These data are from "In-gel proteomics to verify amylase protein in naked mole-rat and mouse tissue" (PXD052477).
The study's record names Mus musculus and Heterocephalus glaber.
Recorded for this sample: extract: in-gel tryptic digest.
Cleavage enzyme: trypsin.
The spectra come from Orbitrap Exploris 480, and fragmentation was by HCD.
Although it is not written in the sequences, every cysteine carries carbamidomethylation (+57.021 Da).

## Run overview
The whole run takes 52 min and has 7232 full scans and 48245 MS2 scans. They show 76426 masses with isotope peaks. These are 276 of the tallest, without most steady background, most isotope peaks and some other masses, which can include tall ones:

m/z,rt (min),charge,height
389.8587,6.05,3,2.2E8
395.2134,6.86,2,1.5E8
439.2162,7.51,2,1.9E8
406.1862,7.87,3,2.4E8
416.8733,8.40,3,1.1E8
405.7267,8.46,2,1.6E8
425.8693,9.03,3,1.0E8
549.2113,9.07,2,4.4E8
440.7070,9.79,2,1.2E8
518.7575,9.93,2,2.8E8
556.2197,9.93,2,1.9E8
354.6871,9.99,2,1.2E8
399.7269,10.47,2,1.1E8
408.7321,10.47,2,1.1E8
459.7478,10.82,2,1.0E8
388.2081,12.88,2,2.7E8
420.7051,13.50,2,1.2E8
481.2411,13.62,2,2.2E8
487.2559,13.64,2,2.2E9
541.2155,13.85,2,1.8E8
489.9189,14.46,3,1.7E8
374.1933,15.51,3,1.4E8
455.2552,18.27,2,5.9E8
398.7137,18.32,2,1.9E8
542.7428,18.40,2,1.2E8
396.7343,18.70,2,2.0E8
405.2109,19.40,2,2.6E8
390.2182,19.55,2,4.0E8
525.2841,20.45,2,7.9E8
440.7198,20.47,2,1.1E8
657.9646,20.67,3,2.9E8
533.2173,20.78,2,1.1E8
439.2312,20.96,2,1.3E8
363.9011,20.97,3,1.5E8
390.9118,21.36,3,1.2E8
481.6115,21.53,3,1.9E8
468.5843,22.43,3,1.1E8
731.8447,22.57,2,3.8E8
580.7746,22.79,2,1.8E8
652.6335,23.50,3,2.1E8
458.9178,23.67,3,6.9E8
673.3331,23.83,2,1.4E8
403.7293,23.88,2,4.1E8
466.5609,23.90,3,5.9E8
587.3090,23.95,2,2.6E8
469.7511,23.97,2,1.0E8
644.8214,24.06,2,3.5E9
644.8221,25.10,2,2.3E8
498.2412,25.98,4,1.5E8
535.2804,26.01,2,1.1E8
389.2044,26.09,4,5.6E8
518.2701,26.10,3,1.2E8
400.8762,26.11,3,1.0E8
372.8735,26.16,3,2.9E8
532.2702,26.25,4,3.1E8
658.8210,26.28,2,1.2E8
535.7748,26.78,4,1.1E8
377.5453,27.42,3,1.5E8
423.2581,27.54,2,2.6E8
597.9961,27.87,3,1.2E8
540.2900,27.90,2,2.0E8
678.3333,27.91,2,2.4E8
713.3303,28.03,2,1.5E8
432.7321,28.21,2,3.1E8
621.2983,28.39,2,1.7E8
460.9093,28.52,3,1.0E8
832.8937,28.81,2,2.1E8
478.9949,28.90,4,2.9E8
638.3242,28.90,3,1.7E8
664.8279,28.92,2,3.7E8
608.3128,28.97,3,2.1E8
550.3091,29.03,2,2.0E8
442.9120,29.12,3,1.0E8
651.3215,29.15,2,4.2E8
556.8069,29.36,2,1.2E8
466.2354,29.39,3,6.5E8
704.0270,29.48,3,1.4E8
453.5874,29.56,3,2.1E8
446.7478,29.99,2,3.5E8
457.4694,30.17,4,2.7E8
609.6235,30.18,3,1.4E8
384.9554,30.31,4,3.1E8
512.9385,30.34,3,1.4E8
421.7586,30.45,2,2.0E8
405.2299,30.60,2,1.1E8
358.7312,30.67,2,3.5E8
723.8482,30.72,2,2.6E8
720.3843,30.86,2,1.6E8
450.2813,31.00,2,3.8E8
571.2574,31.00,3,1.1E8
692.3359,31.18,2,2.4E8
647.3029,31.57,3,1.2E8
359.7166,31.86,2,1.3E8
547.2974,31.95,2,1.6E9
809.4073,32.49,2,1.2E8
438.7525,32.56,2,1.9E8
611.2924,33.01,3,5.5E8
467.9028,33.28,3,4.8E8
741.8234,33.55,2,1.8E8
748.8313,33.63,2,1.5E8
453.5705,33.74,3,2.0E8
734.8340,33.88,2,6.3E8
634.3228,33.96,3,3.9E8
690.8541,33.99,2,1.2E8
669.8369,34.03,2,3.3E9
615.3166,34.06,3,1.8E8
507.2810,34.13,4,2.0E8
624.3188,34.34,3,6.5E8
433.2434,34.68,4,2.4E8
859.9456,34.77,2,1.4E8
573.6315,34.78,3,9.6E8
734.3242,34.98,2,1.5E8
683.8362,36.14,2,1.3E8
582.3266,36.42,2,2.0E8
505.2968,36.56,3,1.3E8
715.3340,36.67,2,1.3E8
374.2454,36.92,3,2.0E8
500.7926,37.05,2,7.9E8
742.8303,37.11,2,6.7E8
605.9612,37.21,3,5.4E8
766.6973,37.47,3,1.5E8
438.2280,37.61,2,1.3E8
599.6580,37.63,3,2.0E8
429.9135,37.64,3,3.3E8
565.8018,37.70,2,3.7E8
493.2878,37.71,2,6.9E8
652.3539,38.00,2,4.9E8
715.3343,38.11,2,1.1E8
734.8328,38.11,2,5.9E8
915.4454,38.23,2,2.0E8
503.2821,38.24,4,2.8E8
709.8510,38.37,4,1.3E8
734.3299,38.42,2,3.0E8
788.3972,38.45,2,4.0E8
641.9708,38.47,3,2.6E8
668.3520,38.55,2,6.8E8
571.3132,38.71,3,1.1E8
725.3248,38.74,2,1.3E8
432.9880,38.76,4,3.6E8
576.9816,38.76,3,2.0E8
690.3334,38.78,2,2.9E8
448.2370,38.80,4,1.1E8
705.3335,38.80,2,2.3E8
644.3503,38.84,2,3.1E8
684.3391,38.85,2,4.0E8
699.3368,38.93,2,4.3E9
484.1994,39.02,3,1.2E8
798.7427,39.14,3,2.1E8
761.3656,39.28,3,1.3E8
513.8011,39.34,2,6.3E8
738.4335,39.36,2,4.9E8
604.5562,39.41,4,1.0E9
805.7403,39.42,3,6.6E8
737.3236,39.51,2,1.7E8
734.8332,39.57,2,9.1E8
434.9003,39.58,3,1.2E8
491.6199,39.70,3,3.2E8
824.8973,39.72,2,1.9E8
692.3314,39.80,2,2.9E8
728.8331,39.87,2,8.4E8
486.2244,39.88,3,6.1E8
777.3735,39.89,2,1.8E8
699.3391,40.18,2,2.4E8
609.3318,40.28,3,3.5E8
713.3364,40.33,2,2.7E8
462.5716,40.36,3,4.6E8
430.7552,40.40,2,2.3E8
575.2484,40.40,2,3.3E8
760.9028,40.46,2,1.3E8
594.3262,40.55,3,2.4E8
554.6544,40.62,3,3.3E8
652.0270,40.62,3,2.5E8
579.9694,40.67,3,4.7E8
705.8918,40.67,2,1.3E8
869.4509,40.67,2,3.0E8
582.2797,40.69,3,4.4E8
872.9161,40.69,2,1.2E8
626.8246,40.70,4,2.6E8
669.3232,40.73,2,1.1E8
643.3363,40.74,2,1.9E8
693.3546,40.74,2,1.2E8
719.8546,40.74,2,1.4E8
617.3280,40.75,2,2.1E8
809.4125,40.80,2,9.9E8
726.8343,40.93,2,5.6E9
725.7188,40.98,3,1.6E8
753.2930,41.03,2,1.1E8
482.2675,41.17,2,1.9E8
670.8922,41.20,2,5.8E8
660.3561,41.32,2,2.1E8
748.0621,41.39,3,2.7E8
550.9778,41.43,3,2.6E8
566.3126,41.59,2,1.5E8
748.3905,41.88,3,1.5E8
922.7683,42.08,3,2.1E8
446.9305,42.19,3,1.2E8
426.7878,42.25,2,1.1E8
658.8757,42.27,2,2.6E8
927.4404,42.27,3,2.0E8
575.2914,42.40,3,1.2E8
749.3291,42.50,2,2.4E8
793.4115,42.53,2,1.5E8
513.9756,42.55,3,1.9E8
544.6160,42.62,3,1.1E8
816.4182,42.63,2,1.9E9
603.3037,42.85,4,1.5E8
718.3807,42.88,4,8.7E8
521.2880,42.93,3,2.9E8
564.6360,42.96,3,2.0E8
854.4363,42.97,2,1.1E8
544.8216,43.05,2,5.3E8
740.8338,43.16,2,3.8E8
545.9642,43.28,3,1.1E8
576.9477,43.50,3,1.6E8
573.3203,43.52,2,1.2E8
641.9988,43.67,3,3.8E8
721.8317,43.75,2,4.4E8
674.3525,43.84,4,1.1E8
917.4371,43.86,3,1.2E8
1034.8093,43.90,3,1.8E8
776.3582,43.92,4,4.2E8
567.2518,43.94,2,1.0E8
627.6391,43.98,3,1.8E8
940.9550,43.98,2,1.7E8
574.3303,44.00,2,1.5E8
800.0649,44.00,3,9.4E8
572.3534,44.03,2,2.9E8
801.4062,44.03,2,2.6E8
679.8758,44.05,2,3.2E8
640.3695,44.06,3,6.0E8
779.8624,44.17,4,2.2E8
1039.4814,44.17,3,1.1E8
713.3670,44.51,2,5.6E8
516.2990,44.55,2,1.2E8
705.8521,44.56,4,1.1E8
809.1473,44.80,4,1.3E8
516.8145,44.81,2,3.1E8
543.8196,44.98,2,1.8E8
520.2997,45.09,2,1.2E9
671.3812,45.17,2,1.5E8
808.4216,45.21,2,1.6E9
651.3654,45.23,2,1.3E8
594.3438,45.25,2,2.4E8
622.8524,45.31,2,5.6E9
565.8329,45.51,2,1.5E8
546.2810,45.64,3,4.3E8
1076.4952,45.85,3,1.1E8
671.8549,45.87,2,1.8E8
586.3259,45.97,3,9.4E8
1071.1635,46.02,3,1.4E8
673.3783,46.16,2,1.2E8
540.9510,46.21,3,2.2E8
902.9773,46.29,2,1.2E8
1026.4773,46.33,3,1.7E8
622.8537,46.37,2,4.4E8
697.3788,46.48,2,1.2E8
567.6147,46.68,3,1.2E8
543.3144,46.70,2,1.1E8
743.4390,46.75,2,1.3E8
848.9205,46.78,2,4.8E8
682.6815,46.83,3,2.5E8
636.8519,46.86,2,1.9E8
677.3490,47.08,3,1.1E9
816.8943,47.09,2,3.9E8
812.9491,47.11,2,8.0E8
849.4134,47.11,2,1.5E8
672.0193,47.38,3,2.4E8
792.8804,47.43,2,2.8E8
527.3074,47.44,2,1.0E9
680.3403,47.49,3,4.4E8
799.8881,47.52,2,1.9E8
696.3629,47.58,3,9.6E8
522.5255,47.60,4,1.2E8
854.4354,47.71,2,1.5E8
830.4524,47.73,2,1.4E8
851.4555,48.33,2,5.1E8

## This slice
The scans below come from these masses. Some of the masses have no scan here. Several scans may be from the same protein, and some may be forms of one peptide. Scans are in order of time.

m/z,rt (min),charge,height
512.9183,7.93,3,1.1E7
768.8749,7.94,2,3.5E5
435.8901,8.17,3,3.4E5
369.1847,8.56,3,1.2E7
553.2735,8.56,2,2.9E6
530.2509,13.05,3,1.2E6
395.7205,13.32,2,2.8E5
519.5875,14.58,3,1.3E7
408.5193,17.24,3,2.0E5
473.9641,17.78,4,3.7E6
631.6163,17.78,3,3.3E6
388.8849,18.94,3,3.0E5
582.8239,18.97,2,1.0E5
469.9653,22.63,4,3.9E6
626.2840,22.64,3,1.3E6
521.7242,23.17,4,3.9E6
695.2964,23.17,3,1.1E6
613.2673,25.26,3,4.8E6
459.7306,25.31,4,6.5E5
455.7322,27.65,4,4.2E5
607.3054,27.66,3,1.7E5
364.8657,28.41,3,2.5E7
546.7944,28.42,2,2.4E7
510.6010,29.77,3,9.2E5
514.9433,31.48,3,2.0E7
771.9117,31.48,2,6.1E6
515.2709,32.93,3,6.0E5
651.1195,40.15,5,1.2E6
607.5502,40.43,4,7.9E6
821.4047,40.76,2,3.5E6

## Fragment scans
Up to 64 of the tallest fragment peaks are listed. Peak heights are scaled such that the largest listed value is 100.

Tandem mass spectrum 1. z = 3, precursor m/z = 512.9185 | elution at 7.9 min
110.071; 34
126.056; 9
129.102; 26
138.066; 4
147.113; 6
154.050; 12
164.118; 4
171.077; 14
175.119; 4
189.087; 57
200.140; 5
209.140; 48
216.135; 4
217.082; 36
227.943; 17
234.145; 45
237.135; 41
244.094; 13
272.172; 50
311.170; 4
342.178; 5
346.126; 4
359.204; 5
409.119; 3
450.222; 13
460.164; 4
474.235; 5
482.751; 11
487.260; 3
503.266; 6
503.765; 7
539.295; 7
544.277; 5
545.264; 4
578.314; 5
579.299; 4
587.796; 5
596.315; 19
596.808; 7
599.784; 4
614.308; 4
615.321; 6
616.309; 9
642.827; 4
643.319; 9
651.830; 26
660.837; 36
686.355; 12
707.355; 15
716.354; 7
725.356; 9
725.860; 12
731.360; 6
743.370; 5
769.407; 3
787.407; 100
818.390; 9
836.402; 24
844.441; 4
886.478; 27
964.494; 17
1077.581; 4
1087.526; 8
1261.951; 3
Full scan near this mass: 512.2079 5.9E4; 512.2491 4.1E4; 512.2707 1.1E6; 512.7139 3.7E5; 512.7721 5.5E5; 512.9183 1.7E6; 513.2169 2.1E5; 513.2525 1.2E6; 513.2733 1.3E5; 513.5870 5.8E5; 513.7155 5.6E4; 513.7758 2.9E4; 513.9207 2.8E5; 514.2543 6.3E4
Matched peaks: 147.113 y1 +K, 234.145 y2 +S, 450.222 y4 +TD, 578.314 y5 +K, 707.355 y6 +E, 836.402 y7 +E, 964.494 y8 +K, 482.751 y8²⁺, 1077.581 y9 +I, 539.295 y9²⁺, 596.315 y10²⁺ +N, 660.837 y11²⁺ +E, 725.356 y12²⁺ +E, 217.082 b2 +SE, 346.126 b3 +E, 460.164 b4 +N, 1087.526 b9, 129.102 y1-H2O, 216.135 y2-H2O, 818.390 y7-H2O, 474.235 y8-NH3²⁺, 587.796 y10-NH3²⁺, 651.830 y11-H2O²⁺, 716.354 y12-H2O²⁺, 189.087 a2, 244.094 internal EN, 725.860 y12²⁺ 13C
Proposed sequence: SEENIKEEKTDSK - high
Source protein: Hsc70-interacting protein (ST13, A0A0P6JH57, Heterocephalus glaber)

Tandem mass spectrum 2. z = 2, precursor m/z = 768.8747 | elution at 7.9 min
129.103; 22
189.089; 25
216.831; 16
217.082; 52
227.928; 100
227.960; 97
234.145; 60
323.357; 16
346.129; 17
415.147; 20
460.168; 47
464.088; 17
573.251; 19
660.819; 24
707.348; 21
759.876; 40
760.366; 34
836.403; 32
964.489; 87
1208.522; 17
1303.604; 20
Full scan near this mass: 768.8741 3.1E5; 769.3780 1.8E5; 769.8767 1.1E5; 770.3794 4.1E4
Same neutral mass as scan 1, in a different charge state and at about the same time. Recurring here: that scan's b2, b3, b4, y2, y6, y7 and y8.
Matched peaks: 234.145 y2 +SK, 707.348 y6, 836.403 y7 +E, 964.489 y8 +K, 217.082 b2 +SE, 346.129 b3 +E, 460.168 b4 +N, 573.251 b5 +I, 1303.604 b11, 129.103 y1-H2O, 189.089 a2, 759.876 p-H2O²⁺, 760.366 p-NH3²⁺
Proposed sequence: SEENIKEEKTDSK - high
Source protein: Hsc70-interacting protein (ST13, A0A0P6JH57, Heterocephalus glaber)

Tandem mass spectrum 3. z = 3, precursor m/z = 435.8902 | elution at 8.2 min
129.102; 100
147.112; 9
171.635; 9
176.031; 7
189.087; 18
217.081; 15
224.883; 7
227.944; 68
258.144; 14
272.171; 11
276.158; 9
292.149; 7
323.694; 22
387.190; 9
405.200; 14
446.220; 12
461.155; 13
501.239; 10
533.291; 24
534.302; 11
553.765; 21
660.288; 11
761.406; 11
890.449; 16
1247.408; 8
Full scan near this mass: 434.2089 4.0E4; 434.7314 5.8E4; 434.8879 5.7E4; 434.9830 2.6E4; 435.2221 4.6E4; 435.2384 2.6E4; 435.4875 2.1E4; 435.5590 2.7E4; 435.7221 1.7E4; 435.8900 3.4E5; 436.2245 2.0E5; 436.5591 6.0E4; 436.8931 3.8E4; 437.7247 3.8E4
Matched peaks: 147.112 y1 +K, 276.158 y2 +E, 405.200 y3 +E, 533.291 y4 +K, 323.694 y5²⁺ +I, 761.406 y6 +N(deam), 890.449 y7 +E, 553.765 y9²⁺ +SE, 660.288 b6, 387.190 b7²⁺ +I, 129.102 y1-H2O, 258.144 y2-H2O, 501.239 y8-H2O²⁺, 461.155 internal SEEN(deam)
Proposed sequence: AKSEEN(deam)IKEEK - high
Source protein: Hsc70-interacting protein (ST13, A0A0P6JH57, Heterocephalus glaber)

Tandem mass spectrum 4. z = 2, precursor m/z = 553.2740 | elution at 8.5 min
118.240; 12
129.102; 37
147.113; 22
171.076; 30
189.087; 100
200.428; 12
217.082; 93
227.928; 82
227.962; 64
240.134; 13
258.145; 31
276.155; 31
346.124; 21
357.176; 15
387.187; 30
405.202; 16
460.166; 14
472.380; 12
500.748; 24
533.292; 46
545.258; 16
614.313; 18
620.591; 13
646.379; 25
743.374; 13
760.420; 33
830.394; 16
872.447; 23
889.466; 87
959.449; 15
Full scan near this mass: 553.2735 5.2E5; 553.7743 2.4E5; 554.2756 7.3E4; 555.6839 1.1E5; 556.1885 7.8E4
Relative to scan 1, the neutral mass is about 431.20 Da lighter. Shared peaks include that scan's b2, b3, b4 and y1. Shifted by that mass: that scan's y6 to 276.155 (y2 here), y7 to 405.202 (y3 here), y8 to 533.292 (y4 here), y9 to 646.379 (y5 here).
Matched peaks: 147.113 y1 +K, 276.155 y2 +E, 405.202 y3 +E, 533.292 y4 +K, 646.379 y5 +I, 760.420 y6 +N, 889.466 y7 +E, 217.082 b2 +SE, 346.124 b3 +E, 460.166 b4 +N, 830.394 b7 +IKE, 959.449 b8 +E, 129.102 y1-H2O, 258.145 y2-H2O, 387.187 y3-H2O, 872.447 y7-NH3, 500.748 y8-H2O²⁺, 189.087 a2, 357.176 internal ENI
Proposed sequence: SEENIKEEK - high
Source protein: Hsc70-interacting protein (ST13, A0A0P6JH57, Heterocephalus glaber)

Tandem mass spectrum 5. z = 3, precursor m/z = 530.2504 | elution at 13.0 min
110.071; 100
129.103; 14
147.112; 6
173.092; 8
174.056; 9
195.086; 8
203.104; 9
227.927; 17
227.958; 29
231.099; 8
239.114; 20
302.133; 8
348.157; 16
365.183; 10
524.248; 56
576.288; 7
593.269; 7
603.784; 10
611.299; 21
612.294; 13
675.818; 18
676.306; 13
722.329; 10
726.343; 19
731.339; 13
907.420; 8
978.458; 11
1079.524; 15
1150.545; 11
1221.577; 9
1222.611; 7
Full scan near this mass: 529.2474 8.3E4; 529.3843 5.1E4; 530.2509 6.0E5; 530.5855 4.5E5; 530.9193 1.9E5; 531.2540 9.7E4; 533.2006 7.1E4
Matched peaks: 147.112 y1 +K, 365.183 y2 +W(diox), 907.420 y6, 978.458 y7 +A, 1079.524 y8 +T, 1150.545 y9 +A, 1221.577 y10 +A, 611.299 y10²⁺, 675.818 y11²⁺ +E, 726.343 y12²⁺ +T, 239.114 b2 +HT, 129.103 y1-H2O, 348.157 y2-NH3, 593.269 b6-H2O, 603.784 b11-H2O²⁺, 524.248 p-H2O³⁺, 173.092 internal AT, 203.104 internal TE-CO, 231.099 internal TE, 302.133 internal TEA, 110.071 immonium H
Proposed sequence: HTEAATAQREEW(diox)K - fairly high
Source protein: Heterogeneous nuclear ribonucleoprotein D0 (Hnrnpd, A0AAX6PAY6, Heterocephalus glaber)

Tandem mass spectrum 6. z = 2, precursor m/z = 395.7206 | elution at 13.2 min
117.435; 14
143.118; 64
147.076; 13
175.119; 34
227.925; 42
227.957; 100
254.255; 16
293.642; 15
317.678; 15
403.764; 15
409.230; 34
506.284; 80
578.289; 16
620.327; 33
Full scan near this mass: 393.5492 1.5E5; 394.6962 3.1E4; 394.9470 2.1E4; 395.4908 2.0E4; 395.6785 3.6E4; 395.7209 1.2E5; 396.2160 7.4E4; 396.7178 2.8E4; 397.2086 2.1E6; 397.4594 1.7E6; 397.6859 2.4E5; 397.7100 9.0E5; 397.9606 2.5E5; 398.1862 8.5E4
Matched peaks: 175.119 y1 +R, 409.230 y3 +PH, 506.284 y4 +P, 620.327 y5 +N, 143.118 a2
Proposed sequence: GLNPPHR - high
Source protein: Arf-GAP domain and FG repeat-containing protein 2 (Agfg2, Q80WC7, Mus musculus) (or a close relative)

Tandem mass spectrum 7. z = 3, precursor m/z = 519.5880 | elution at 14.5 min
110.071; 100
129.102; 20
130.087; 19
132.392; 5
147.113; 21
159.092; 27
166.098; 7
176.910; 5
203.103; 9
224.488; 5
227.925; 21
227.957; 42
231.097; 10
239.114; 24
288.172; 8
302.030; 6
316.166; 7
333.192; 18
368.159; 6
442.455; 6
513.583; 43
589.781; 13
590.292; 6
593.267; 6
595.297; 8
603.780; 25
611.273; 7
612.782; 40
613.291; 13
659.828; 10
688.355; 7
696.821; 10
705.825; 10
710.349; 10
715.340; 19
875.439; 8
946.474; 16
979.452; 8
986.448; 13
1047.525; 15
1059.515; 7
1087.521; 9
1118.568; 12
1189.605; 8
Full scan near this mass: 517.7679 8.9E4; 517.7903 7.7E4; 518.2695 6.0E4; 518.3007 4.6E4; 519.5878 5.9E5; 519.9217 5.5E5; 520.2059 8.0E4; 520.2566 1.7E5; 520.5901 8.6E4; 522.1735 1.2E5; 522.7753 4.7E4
Compared with scan 5, this peptide measures about 31.99 Da lighter. Shared peaks include scan 5's b2 and y1. Moved by the same mass: scan 5's y2 to 333.192, y6 to 875.439, y7 to 946.474, y8 to 1047.525, y9 to 1118.568.
Matched peaks: 147.113 y1 +K, 333.192 y2 +W, 875.439 y6, 946.474 y7 +A, 1047.525 y8 +T, 1118.568 y9 +A, 1189.605 y10 +A, 595.297 y10²⁺, 659.828 y11²⁺ +E, 710.349 y12²⁺ +T, 239.114 b2 +HT, 368.159 b3 +E, 611.273 b6 +AAT, 612.782 b11²⁺, 705.825 b12²⁺ +W, 129.102 y1-H2O, 130.087 y1-NH3, 316.166 y2-NH3, 593.267 b6-H2O, 603.780 b11-H2O²⁺, 696.821 b12-H2O²⁺, 513.583 p-H2O³⁺, 203.103 internal TE-CO, 231.097 internal TE, 110.071 immonium H, 159.092 immonium W
Proposed sequence: HTEAATAQREEWK - high
Source protein: Heterogeneous nuclear ribonucleoprotein D0 (Hnrnpd, A0AAX6PAY6, Heterocephalus glaber)

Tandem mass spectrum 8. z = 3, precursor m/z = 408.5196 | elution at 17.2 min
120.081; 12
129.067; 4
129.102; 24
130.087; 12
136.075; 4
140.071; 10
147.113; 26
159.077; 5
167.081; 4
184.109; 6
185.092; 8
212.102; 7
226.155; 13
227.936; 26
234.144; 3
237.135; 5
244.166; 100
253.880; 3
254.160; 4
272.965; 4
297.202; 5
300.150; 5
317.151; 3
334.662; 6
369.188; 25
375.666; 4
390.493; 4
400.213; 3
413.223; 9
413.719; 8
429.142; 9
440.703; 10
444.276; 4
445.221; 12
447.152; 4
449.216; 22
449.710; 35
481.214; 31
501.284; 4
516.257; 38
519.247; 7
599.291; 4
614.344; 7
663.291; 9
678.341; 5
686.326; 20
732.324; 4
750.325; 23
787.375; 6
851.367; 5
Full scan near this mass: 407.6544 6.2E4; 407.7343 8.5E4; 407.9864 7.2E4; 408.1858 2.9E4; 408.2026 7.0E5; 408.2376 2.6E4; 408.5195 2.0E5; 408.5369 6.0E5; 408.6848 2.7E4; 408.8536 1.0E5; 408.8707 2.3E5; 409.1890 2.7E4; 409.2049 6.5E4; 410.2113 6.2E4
Matched peaks: 147.113 y1 +K, 244.166 y2 +P, 750.325 y6, 375.666 y6²⁺, 129.102 y1-H2O, 130.087 y1-NH3, 226.155 y2-H2O, 732.324 y6-H2O, 120.081 immonium F
Proposed sequence: KESEFDDEPK - low
Source protein: Thyroid hormone receptor-associated protein 3 (GW7_05409, G5C6F8, Heterocephalus glaber), if the peptide is right

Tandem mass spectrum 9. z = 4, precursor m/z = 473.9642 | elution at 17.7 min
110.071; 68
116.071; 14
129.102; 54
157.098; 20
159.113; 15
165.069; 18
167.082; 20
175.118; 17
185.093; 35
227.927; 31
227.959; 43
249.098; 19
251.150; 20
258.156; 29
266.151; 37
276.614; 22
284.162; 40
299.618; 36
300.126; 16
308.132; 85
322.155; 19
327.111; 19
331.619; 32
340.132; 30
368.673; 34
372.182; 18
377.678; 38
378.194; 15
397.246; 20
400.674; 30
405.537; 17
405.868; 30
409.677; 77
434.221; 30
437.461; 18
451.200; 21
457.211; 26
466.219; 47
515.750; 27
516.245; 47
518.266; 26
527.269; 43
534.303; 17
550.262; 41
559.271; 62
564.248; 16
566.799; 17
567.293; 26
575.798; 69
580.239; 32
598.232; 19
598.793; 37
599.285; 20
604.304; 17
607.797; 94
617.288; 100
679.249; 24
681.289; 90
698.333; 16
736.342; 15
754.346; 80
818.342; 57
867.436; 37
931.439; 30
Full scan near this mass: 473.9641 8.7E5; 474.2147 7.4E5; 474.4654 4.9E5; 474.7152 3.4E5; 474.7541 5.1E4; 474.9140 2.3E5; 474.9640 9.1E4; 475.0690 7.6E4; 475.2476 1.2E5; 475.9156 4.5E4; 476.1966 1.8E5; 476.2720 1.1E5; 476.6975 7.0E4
Matched peaks: 175.118 y1 +R, 322.155 y2 +M(ox), 451.200 y3 +E, 580.239 y4 +E, 681.289 y5 +T, 818.342 y6 +H, 409.677 y6²⁺, 931.439 y7 +L, 466.219 y7²⁺, 515.750 y8²⁺ +V, 559.271 y9²⁺ +S, 607.797 y10²⁺ +P, 405.537 y10³⁺, 679.249 b5, 340.132 b5²⁺, 258.156 y2-CH4SO, 516.245 y4-CH4SO, 617.288 y5-CH4SO, 754.346 y6-CH4SO, 377.678 y6-CH4SO²⁺, 400.674 y6-H2O²⁺, 867.436 y7-CH4SO, 434.221 y7-CH4SO²⁺, 457.211 y7-H2O²⁺, 527.269 y9-CH4SO²⁺, 550.262 y9-H2O²⁺, 575.798 y10-CH4SO²⁺, 598.793 y10-H2O²⁺, 599.285 y10-NH3²⁺, 331.619 b5-NH3²⁺, 157.098 internal PS-CO, 167.082 internal PS-H2O, 185.093 internal PS, 251.150 internal LH, 266.151 internal PSV-H2O, 284.162 internal PSV, 397.246 internal PSVL, 534.303 internal PSVLH, 110.071 immonium H
Proposed sequence: M(ox)CKQDPSVLHTEEM(ox)R - high
Source protein: Hsc70-interacting protein (ST13, A0A0P6JH57, Heterocephalus glaber)

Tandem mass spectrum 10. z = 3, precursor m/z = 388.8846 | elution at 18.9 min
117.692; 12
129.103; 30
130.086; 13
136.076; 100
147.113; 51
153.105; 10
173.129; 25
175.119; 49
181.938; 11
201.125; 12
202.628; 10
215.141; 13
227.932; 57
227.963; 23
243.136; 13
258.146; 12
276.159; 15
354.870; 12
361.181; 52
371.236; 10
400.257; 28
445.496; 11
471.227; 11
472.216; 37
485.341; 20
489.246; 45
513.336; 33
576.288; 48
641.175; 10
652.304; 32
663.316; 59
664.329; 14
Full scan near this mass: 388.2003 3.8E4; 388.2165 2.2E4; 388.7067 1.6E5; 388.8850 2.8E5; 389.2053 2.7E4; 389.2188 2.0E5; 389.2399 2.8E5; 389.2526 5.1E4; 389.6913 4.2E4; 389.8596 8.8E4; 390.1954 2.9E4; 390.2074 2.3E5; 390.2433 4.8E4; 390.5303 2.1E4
Matched peaks: 175.119 y1 +R, 361.181 y3 +GE, 489.246 y4 +Q, 652.304 y5 +Y, 400.257 b4, 513.336 b5 +L, 471.227 y4-H2O, 472.216 y4-NH3, 485.341 a5, 173.129 internal TV-CO, 201.125 internal TV, 136.076 immonium Y
Proposed sequence: KATVLYQGER - high
Source protein: Beta-2-glycoprotein 1 (GW7_04199, G5BGY7, Heterocephalus glaber)

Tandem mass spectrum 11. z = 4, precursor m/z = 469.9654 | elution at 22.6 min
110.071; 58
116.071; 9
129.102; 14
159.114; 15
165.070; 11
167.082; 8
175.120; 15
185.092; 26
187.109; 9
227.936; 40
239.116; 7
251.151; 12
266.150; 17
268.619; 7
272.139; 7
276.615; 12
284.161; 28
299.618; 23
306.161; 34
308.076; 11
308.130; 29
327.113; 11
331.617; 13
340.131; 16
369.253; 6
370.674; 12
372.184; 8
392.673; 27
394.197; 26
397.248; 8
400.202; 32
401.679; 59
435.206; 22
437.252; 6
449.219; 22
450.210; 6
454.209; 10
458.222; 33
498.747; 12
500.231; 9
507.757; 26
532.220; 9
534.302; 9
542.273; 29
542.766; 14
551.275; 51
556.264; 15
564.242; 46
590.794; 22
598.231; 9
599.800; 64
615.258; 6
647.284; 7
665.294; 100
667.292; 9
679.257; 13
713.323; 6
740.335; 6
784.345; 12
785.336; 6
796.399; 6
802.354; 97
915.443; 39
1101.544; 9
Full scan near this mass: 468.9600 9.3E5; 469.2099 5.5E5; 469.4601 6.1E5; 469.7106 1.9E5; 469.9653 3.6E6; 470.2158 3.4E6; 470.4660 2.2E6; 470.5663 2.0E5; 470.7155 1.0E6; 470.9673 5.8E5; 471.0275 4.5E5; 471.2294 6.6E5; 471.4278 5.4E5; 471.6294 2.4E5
Relative to scan 9, the neutral mass is about 16.00 Da lighter. The peaks in common include scan 9's b5, b5²⁺ and y1. Moved by the same mass: that scan's y2 to 306.161, y3 to 435.206, y4 to 564.242, y5 to 665.294, y6 to 802.354.
Matched peaks: 175.120 y1 +R, 306.161 y2 +M, 435.206 y3 +E, 564.242 y4 +E, 665.294 y5 +T, 802.354 y6 +H, 401.679 y6²⁺, 915.443 y7 +L, 458.222 y7²⁺, 507.757 y8²⁺ +V, 1101.544 y9 +S, 551.275 y9²⁺, 599.800 y10²⁺ +P, 400.202 y10³⁺, 308.076 b2 +M(ox)C, 679.257 b5 +KQD, 340.131 b5²⁺, 647.284 y5-H2O, 784.345 y6-H2O, 392.673 y6-H2O²⁺, 449.219 y7-H2O²⁺, 498.747 y8-H2O²⁺, 542.273 y9-H2O²⁺, 590.794 y10-H2O²⁺, 500.231 b4-CH4SO, 615.258 b5-CH4SO, 331.617 b5-NH3²⁺, 159.114 internal SV-CO, 167.082 internal PS-H2O, 185.092 internal PS, 187.109 internal SV, 239.116 internal HT, 251.151 internal LH, 266.150 internal PSV-H2O, 284.161 internal PSV, 397.248 internal PSVL, 437.252 internal SVLH, 532.220 internal CKQD, 534.302 internal PSVLH, 110.071 immonium H
Proposed sequence: M(ox)CKQDPSVLHTEEMR - high
Source protein: Hsc70-interacting protein (ST13, A0A0P6JH57, Heterocephalus glaber)

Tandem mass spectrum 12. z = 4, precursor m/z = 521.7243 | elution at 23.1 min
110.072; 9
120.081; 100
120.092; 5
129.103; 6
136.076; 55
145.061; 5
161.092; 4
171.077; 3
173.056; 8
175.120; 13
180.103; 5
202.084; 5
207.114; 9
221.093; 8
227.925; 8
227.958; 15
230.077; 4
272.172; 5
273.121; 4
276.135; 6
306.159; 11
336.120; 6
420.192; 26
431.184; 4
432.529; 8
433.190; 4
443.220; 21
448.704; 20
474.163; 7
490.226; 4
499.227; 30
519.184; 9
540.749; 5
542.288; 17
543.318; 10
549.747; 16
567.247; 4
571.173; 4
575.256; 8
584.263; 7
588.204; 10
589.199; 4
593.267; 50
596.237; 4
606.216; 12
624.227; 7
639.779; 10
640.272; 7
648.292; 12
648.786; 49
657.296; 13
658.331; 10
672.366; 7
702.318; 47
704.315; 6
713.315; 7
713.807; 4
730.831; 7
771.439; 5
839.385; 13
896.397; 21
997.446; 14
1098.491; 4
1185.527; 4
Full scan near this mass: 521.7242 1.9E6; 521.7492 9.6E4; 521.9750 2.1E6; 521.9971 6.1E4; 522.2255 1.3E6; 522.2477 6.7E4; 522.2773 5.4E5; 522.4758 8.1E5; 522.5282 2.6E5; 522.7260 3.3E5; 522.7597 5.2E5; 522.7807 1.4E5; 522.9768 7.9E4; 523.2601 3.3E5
Matched peaks: 175.120 y1 +R, 306.159 y2 +M, 443.220 y3 +H, 542.288 y4 +V, 702.318 y5 +C, 839.385 y6 +H, 420.192 y6²⁺, 896.397 y7 +G, 448.704 y7²⁺, 997.446 y8 +T, 499.227 y8²⁺, 1098.491 y9 +T, 549.747 y9²⁺, 1185.527 y10 +S, 593.267 y10²⁺, 657.296 y11²⁺ +Q, 730.831 y12²⁺ +F, 221.093 b2 +YG, 336.120 b3 +D, 624.227 b7, 490.226 y8-H2O²⁺, 540.749 y9-H2O²⁺, 584.263 y10-H2O²⁺, 648.292 y11-H2O²⁺, 648.786 y11-NH3²⁺, 519.184 b6-H2O, 606.216 b7-H2O, 145.061 internal GS, 173.056 internal GD, 202.084 internal GGS, 230.077 internal GDG, 276.135 internal FQ, 110.072 immonium H, 120.081 immonium F, 136.076 immonium Y
Proposed sequence: YGDGGSSFQSTTGHCVHMR - high
Source protein: Heterogeneous nuclear ribonucleoprotein H2 (Hnrnph2, P70333, Mus musculus)

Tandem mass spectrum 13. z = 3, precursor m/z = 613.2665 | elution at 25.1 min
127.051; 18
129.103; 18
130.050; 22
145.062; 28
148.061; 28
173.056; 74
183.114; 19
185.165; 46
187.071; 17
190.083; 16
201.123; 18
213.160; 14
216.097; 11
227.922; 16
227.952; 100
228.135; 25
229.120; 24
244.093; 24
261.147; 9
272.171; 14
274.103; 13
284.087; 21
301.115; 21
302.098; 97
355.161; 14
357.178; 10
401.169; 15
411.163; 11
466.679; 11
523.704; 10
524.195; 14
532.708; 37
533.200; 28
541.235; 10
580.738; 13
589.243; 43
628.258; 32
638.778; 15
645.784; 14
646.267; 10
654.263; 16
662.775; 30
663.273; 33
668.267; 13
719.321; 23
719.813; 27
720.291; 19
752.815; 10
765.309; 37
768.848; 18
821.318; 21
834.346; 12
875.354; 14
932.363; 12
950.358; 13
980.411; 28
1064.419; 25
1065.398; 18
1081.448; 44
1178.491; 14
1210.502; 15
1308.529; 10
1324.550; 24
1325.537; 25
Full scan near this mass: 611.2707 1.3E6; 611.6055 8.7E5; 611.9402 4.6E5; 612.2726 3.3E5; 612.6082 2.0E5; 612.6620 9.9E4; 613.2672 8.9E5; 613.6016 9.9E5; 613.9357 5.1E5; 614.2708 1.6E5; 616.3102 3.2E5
Matched peaks: -
Proposed sequence: none found
A peptide near this m/z would explain some peaks: DGQVINETSQHHDDLE (3+), giving 148.061 y1, 173.056 b2, 261.147 y2, 301.115 b3, 628.258 y5, 980.411 y8, 1081.448 y9, 1210.502 y10

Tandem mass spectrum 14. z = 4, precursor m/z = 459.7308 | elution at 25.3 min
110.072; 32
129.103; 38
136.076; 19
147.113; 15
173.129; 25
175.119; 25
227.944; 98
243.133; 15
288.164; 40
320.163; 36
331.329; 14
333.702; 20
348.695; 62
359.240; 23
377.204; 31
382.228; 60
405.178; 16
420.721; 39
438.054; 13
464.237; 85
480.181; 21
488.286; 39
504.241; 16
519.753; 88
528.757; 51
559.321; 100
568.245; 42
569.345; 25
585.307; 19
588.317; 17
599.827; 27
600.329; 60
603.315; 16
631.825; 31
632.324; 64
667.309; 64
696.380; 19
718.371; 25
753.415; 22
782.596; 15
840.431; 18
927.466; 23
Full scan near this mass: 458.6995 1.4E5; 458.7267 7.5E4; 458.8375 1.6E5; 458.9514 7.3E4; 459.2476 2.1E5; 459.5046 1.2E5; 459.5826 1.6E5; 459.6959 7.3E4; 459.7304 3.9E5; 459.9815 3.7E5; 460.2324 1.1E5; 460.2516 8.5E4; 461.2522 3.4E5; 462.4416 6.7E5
Matched peaks: 175.119 y1 +R, 359.240 y3 +LA, 488.286 y4 +E, 559.321 y5 +A, 696.380 y6 +H, 348.695 y6²⁺, 377.204 y7²⁺ +G, 840.431 y8 +S, 420.721 y8²⁺, 927.466 y9 +S, 464.237 y9²⁺, 528.757 y10²⁺ +E, 585.307 y11²⁺ +I, 405.178 b3 +M(ox)EK, 568.245 b4 +Y, 667.309 b5 +V, 519.753 y10-H2O²⁺, 603.315 b5-CH4SO, 243.133 internal IE, 110.072 immonium H, 136.076 immonium Y
Proposed sequence: M(ox)EKYVIESSGHAELAR - high
Source protein: Synaptopodin (Synpo, Q8CC35, Mus musculus)

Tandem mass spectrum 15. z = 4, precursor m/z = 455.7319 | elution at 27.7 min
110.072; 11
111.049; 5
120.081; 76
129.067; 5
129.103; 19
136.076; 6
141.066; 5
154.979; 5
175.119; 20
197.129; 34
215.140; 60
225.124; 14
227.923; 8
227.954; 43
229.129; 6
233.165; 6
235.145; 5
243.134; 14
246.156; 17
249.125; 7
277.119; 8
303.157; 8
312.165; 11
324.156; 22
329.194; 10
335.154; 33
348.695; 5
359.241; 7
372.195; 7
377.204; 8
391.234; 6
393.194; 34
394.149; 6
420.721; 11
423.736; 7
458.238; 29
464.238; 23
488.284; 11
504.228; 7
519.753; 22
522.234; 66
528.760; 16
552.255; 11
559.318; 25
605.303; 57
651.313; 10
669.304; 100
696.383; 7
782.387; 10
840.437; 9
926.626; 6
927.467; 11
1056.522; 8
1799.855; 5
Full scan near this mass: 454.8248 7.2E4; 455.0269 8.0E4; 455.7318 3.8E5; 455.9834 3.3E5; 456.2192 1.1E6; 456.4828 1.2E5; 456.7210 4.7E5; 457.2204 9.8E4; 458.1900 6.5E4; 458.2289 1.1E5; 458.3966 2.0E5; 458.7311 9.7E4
Relative to scan 14, this peptide measures about 16.00 Da lighter. The peaks in common include scan 14's y6, y6²⁺, y7²⁺, y8, y8²⁺, y9, y9²⁺ and y10²⁺. Shifted by that mass: that scan's b4 to 552.255, b5 to 651.313.
Matched peaks: 175.119 y1 +R, 246.156 y2 +A, 359.241 y3 +L, 488.284 y4 +E, 559.318 y5 +A, 696.383 y6 +H, 348.695 y6²⁺, 377.204 y7²⁺ +G, 840.437 y8 +S, 420.721 y8²⁺, 927.467 y9 +S, 464.238 y9²⁺, 1056.522 y10 +E, 528.760 y10²⁺, 552.255 b4, 651.313 b5 +V, 229.129 y2-NH3, 519.753 y10-H2O²⁺, 391.234 internal KYV, 110.072 immonium H, 136.076 immonium Y
Proposed sequence: MEKYVIESSGHAELAR - high
Source protein: Synaptopodin (Synpo, Q8CC35, Mus musculus)

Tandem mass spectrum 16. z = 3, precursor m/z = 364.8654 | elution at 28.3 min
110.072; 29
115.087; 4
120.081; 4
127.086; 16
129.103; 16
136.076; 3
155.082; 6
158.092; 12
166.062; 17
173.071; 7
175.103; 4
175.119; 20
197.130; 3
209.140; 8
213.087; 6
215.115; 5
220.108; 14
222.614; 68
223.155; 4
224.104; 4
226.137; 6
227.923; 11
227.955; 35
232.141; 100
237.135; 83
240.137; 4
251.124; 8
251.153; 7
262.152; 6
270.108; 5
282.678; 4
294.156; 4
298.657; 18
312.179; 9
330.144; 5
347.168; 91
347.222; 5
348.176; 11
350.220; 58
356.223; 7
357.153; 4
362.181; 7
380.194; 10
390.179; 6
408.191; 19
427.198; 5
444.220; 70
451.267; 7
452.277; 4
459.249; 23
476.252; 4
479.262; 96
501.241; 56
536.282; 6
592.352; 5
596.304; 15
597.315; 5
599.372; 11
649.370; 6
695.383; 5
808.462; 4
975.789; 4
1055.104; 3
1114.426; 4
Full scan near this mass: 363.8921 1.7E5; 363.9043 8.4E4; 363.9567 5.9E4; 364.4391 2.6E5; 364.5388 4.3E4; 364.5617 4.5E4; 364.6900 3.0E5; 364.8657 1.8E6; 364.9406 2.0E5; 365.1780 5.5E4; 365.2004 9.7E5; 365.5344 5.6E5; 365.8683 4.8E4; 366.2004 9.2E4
Matched peaks: 175.119 y1 +R, 232.141 y2 +G, 347.168 y3 +D, 444.220 y4 +P, 222.614 y4²⁺, 501.241 y5 +G, 251.124 y5²⁺, 237.135 b2 +VH, 350.220 b3 +I, 479.262 b4 +E, 240.137 b4²⁺, 592.352 b5 +I, 649.370 b6 +G, 158.092 y1-NH3, 215.115 y2-NH3, 330.144 y3-NH3, 427.198 y4-NH3, 298.657 y6-H2O²⁺, 209.140 a2, 451.267 a4, 127.086 internal GP-CO, 155.082 internal GP, 213.087 internal PD, 223.155 internal HI-CO, 251.153 internal HI, 270.108 internal GPD, 362.181 internal HIE-H2O, 380.194 internal HIE, 110.072 immonium H
Proposed sequence: VHIEIGPDGR - high
Source protein: Heterogeneous nuclear ribonucleoprotein H2 (Hnrnph2, P70333, Mus musculus) (or a close relative)

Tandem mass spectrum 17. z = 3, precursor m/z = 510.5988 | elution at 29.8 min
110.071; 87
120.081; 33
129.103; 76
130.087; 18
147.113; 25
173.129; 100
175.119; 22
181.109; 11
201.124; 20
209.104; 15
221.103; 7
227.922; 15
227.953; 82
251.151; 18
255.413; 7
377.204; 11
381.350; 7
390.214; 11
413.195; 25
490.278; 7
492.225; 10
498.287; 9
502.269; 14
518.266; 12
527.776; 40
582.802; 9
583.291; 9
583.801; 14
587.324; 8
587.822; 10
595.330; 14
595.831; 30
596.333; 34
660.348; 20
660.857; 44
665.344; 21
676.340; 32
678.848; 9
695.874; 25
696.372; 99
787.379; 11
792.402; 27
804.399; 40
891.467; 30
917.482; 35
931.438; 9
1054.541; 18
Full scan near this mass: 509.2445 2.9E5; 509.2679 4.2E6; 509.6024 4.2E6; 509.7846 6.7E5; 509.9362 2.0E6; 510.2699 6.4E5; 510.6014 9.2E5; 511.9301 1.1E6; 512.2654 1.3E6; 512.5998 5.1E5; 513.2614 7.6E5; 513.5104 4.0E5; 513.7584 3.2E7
Matched peaks: 175.119 y1 +R, 390.214 y3 +SQ, 518.266 y4 +Q, 676.340 y6 +SA, 804.399 y7 +Q, 917.482 y8 +I, 1054.541 y9 +H, 527.776 y9²⁺, 665.344 y11²⁺ +FQ, 201.124 b2 +SI, 787.379 y7-NH3, 582.802 y10-H2O²⁺, 583.291 y10-NH3²⁺, 173.129 a2, 251.151 internal HI, 413.195 internal FQH, 110.071 immonium H, 120.081 immonium F
Proposed sequence: SIFQHIQSAQSQR - high
Source protein: Thyroid hormone receptor-associated protein 3 (GW7_05409, G5C6F8, Heterocephalus glaber)

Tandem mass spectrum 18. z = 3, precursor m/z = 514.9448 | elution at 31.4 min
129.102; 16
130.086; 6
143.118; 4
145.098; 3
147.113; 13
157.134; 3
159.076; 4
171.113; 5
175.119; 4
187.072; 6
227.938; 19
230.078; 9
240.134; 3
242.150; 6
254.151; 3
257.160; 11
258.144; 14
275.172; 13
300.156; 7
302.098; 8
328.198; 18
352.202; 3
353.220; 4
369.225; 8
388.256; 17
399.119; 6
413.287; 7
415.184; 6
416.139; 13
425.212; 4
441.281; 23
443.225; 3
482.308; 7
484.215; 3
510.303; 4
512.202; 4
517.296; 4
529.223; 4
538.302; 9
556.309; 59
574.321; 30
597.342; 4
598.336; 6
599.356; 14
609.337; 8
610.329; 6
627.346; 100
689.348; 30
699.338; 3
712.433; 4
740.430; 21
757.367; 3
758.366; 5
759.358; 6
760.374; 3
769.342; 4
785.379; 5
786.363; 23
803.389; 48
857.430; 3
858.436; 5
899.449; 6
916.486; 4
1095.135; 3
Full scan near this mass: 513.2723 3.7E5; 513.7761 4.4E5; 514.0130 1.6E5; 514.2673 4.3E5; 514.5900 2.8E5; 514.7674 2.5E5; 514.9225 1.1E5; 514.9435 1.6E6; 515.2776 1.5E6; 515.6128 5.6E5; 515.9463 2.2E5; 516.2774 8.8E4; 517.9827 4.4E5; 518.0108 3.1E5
Matched peaks: 147.113 y1 +K, 275.172 y2 +Q, 388.256 y3 +L, 517.296 y4 +E, 574.321 y5 +G, 689.348 y6 +D, 803.389 y7 +N, 257.160 b3 +KGA, 328.198 b4 +A, 441.281 b5 +I, 556.309 b6 +D, 627.346 b7 +A, 740.430 b8 +L, 129.102 y1-H2O, 130.086 y1-NH3, 258.144 y2-NH3, 785.379 y7-H2O, 786.363 y7-NH3, 899.449 y8-NH3, 240.134 b3-NH3, 538.302 b6-H2O, 609.337 b7-H2O, 413.287 a5, 712.433 a8, 159.076 internal DA-CO, 187.072 internal DA, 230.078 internal ND, 242.150 internal LQ, 300.156 internal AID, 302.098 internal DGE, 415.184 internal DGEL, 416.139 internal NDGE
Proposed sequence: KGAAIDALNDGELQK - high
Source protein: Hsc70-interacting protein (ST13, A0A0P6JH57, Heterocephalus glaber)

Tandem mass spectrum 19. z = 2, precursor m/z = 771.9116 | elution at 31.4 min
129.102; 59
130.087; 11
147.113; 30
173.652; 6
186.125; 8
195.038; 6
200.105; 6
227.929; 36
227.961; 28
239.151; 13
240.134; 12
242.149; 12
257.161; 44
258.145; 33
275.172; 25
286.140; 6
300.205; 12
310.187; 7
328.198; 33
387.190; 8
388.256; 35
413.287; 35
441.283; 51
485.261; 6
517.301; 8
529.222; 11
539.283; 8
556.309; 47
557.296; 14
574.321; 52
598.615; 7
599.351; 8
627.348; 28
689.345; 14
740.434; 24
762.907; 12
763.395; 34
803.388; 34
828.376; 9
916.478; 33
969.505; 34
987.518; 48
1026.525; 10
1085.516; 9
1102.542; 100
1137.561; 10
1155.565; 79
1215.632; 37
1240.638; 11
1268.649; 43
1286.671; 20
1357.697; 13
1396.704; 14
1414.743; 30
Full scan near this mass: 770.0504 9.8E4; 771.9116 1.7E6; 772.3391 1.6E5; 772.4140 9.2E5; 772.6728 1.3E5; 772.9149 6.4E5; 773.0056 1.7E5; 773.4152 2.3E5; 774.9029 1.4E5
The same neutral mass as scan 18, in a different charge state and at about the same time. Recurring here: that scan's b8, y1, y2, y3, y4, y5, y6 and y7.
Matched peaks: 147.113 y1 +K, 275.172 y2 +Q, 388.256 y3 +L, 517.301 y4 +E, 574.321 y5 +G, 689.345 y6 +D, 803.388 y7 +N, 916.478 y8 +L, 987.518 y9 +A, 1102.542 y10 +D, 1215.632 y11 +I, 1286.671 y12 +A, 1357.697 y13 +A, 186.125 b2 +KG, 257.161 b3 +A, 328.198 b4 +A, 441.283 b5 +I, 556.309 b6 +D, 627.348 b7 +A, 740.434 b8 +L, 969.505 b10 +ND, 485.261 b10²⁺, 1026.525 b11 +G, 1155.565 b12 +E, 1268.649 b13 +L, 1396.704 b14 +Q, 129.102 y1-H2O, 130.087 y1-NH3, 258.145 y2-NH3, 557.296 y5-NH3, 1085.516 y10-NH3, 239.151 b3-H2O, 240.134 b3-NH3, 310.187 b4-H2O, 539.283 b6-NH3, 1137.561 b12-H2O, 300.205 a4, 413.287 a5, 599.351 a7, 762.907 p-H2O²⁺, 763.395 p-NH3²⁺, 200.105 internal GAA, 242.149 internal LQ
Proposed sequence: KGAAIDALNDGELQK - high
Source protein: Hsc70-interacting protein (ST13, A0A0P6JH57, Heterocephalus glaber)

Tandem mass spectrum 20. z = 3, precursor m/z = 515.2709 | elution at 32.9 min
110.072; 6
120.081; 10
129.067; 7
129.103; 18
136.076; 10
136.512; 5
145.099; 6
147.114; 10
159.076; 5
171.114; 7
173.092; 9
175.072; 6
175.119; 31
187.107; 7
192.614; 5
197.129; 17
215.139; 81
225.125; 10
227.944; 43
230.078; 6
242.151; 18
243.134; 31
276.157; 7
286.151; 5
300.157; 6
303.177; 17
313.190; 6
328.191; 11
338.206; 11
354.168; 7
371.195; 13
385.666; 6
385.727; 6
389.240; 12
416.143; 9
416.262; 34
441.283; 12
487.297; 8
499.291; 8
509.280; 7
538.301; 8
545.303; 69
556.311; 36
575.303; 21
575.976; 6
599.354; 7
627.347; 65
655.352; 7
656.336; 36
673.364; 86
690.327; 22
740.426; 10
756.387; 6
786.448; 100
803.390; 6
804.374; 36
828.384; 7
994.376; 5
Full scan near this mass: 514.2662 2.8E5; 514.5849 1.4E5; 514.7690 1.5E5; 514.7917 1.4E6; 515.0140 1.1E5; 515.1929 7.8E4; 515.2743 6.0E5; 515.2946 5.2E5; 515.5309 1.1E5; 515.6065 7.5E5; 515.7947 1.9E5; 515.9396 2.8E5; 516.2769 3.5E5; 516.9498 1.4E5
Compared with scan 18, this peptide measures about 0.98 Da heavier. The peaks in common include scan 18's b5, b6, b7, b8 and y1. Shifted by that mass: scan 18's y2 to 276.157, y3 to 389.240, y5 to 575.303, y6 to 690.327, y7 to 804.374.
Matched peaks: 147.114 y1 +K, 276.157 y2 +Q(deam), 389.240 y3 +L, 575.303 y5 +GE, 690.327 y6 +D, 804.374 y7 +N, 441.283 b5, 556.311 b6 +D, 627.347 b7 +A, 740.426 b8 +L, 129.103 y1-H2O, 538.301 b6-H2O, 599.354 a7, 300.157 internal AID, 313.190 internal GAAI, 371.195 internal AAID, 416.143 internal NDGE
Proposed sequence: KGAAIDALNDGELQ(deam)K - high
Source protein: Hsc70-interacting protein (ST13, A0A0P6JH57, Heterocephalus glaber)

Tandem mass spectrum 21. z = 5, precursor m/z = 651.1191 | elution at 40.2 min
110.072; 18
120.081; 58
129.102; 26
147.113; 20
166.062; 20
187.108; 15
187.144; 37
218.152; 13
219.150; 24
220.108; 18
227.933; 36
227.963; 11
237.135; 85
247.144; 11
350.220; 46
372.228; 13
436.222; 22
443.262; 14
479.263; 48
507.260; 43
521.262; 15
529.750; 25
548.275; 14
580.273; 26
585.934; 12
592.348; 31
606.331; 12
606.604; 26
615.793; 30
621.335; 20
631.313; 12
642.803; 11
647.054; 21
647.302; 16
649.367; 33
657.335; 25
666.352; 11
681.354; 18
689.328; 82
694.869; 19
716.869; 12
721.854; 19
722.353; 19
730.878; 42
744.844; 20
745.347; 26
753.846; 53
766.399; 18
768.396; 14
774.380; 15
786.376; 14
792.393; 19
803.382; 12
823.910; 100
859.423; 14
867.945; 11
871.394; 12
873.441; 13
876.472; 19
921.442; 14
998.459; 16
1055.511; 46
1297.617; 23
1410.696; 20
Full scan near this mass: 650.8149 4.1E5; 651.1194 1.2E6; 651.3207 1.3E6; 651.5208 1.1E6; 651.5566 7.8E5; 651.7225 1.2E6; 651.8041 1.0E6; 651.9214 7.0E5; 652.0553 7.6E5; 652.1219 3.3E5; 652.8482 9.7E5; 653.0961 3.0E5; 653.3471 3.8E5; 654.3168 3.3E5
Matched peaks: -
Proposed sequence: not identified

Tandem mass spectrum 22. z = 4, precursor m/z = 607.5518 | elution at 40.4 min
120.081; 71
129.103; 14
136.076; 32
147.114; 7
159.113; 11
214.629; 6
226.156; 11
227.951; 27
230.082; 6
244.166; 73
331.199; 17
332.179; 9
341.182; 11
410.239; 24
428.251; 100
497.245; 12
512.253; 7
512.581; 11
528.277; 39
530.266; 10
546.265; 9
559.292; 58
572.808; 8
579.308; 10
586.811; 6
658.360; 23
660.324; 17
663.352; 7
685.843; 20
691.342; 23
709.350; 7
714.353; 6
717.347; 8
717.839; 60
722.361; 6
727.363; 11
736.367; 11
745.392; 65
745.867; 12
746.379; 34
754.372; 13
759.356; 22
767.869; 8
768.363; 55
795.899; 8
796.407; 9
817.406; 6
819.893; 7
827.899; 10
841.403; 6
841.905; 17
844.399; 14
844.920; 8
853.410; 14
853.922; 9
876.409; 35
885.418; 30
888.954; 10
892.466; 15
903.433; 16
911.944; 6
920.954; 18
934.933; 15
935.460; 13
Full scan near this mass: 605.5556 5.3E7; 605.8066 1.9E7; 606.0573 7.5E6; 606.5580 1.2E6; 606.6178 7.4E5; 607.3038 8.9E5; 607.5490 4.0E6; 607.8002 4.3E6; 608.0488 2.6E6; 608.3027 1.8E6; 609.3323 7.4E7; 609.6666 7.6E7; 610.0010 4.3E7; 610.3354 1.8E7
Matched peaks: -
Proposed sequence: no peptide assigned

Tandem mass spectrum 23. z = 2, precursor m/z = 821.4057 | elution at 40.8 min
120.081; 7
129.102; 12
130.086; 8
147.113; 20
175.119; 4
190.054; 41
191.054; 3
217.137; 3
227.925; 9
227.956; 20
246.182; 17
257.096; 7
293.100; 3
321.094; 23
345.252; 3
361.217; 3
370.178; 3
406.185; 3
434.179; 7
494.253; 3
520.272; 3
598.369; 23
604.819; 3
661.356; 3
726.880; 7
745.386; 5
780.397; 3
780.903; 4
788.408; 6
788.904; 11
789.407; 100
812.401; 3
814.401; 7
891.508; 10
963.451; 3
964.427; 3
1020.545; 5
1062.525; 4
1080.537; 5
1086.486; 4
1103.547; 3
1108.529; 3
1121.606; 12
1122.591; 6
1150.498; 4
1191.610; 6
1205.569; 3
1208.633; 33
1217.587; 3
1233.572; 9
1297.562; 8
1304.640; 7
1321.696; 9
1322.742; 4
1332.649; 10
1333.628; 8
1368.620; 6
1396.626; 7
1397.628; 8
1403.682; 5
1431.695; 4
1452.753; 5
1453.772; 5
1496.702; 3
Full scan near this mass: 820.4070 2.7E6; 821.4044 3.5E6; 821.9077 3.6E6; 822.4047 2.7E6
Matched peaks: 147.113 y1 +K, 246.182 y2 +V, 345.252 y3 +V, 891.508 y8, 1020.545 y9 +E, 1121.606 y10 +T, 1208.633 y11 +S, 604.819 y11²⁺, 661.356 y12²⁺ +L, 1452.753 y13 +M, 726.880 y13²⁺, 190.054 b1 +(ac)-M(ox), 321.094 b2 +M, 434.179 b3 +L, 964.427 b8, 1150.498 b10 +EG, 1297.562 b11 +F, 1396.626 b12 +V, 129.102 y1-H2O, 130.086 y1-NH3, 1191.610 y11-NH3, 257.096 b2-CH4SO, 370.178 b3-CH4SO, 1086.486 b10-CH4SO, 1431.695 b13-CH4SO, 293.100 a2, 406.185 a3, 789.407 p-CH4SO²⁺, 812.401 p-H2O²⁺, 120.081 immonium F, 1397.628 b12 13C
Proposed sequence: (ac)-M(ox)MLSTEGREGFVVK - high
Source protein: Heterogeneous nuclear ribonucleoprotein H2 (Hnrnph2, P70333, Mus musculus)

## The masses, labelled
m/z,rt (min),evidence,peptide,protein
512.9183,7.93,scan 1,SEENIKEEKTDSK,ST13
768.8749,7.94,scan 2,SEENIKEEKTDSK,ST13
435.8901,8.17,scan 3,AKSEEN(deam)IKEEK,ST13
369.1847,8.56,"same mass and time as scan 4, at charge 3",SEENIKEEK,ST13
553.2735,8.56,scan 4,SEENIKEEK,ST13
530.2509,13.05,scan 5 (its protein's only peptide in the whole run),HTEAATAQREEW(diox)K,Hnrnpd (rests on one peptide)
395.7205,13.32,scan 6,GLNPPHR,Agfg2 (or a close relative)
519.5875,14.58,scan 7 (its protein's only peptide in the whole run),HTEAATAQREEWK,Hnrnpd (rests on one peptide)
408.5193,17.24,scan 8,KESEFDDEPK (uncertain),"Thyroid hormone receptor-associated protein 3 (G5C6F8), if the peptide is right"
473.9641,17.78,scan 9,M(ox)CKQDPSVLHTEEM(ox)R,ST13
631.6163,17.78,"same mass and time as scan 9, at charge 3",M(ox)CKQDPSVLHTEEM(ox)R,ST13
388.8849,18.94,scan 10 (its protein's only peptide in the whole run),KATVLYQGER,Beta-2-glycoprotein 1 (G5BGY7) (rests on one peptide)
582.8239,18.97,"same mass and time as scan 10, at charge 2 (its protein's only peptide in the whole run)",KATVLYQGER,Beta-2-glycoprotein 1 (G5BGY7) (rests on one peptide)
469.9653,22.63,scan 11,M(ox)CKQDPSVLHTEEMR,ST13
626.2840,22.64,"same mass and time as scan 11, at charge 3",M(ox)CKQDPSVLHTEEMR,ST13
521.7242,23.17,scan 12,YGDGGSSFQSTTGHCVHMR,Hnrnph2
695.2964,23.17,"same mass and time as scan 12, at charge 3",YGDGGSSFQSTTGHCVHMR,Hnrnph2
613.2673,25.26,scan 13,unassigned,-
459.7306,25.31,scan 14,M(ox)EKYVIESSGHAELAR,Synpo
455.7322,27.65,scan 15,MEKYVIESSGHAELAR,Synpo
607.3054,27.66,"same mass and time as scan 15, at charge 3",MEKYVIESSGHAELAR,Synpo
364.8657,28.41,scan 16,VHIEIGPDGR,Hnrnph2 (or a close relative)
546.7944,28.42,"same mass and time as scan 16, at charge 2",VHIEIGPDGR,Hnrnph2 (or a close relative)
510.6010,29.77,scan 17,SIFQHIQSAQSQR,Thyroid hormone receptor-associated protein 3 (G5C6F8)
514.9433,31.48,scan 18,KGAAIDALNDGELQK,ST13
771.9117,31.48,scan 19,KGAAIDALNDGELQK,ST13
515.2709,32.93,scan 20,KGAAIDALNDGELQ(deam)K,ST13
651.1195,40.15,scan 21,unassigned,-
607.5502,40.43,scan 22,unassigned,-
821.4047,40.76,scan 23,(ac)-M(ox)MLSTEGREGFVVK,Hnrnph2

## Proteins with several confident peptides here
- Scans 1, 2, 3, 4, 9, 11, 18, 19 and 20: 5 peptides of Hsc70-interacting protein (ST13, A0A0P6JH57, Heterocephalus glaber). These scans cover residues 15-29, 49-63 and 118-132 of its 366 residues.
- Scans 12, 16 and 23: 3 peptides of Heterogeneous nuclear ribonucleoprotein H2 (Hnrnph2, P70333, Mus musculus). These scans cover residues 1-14, 276-294 and 317-326 of its 449 residues. 1 of the peptides could also come from a close relative.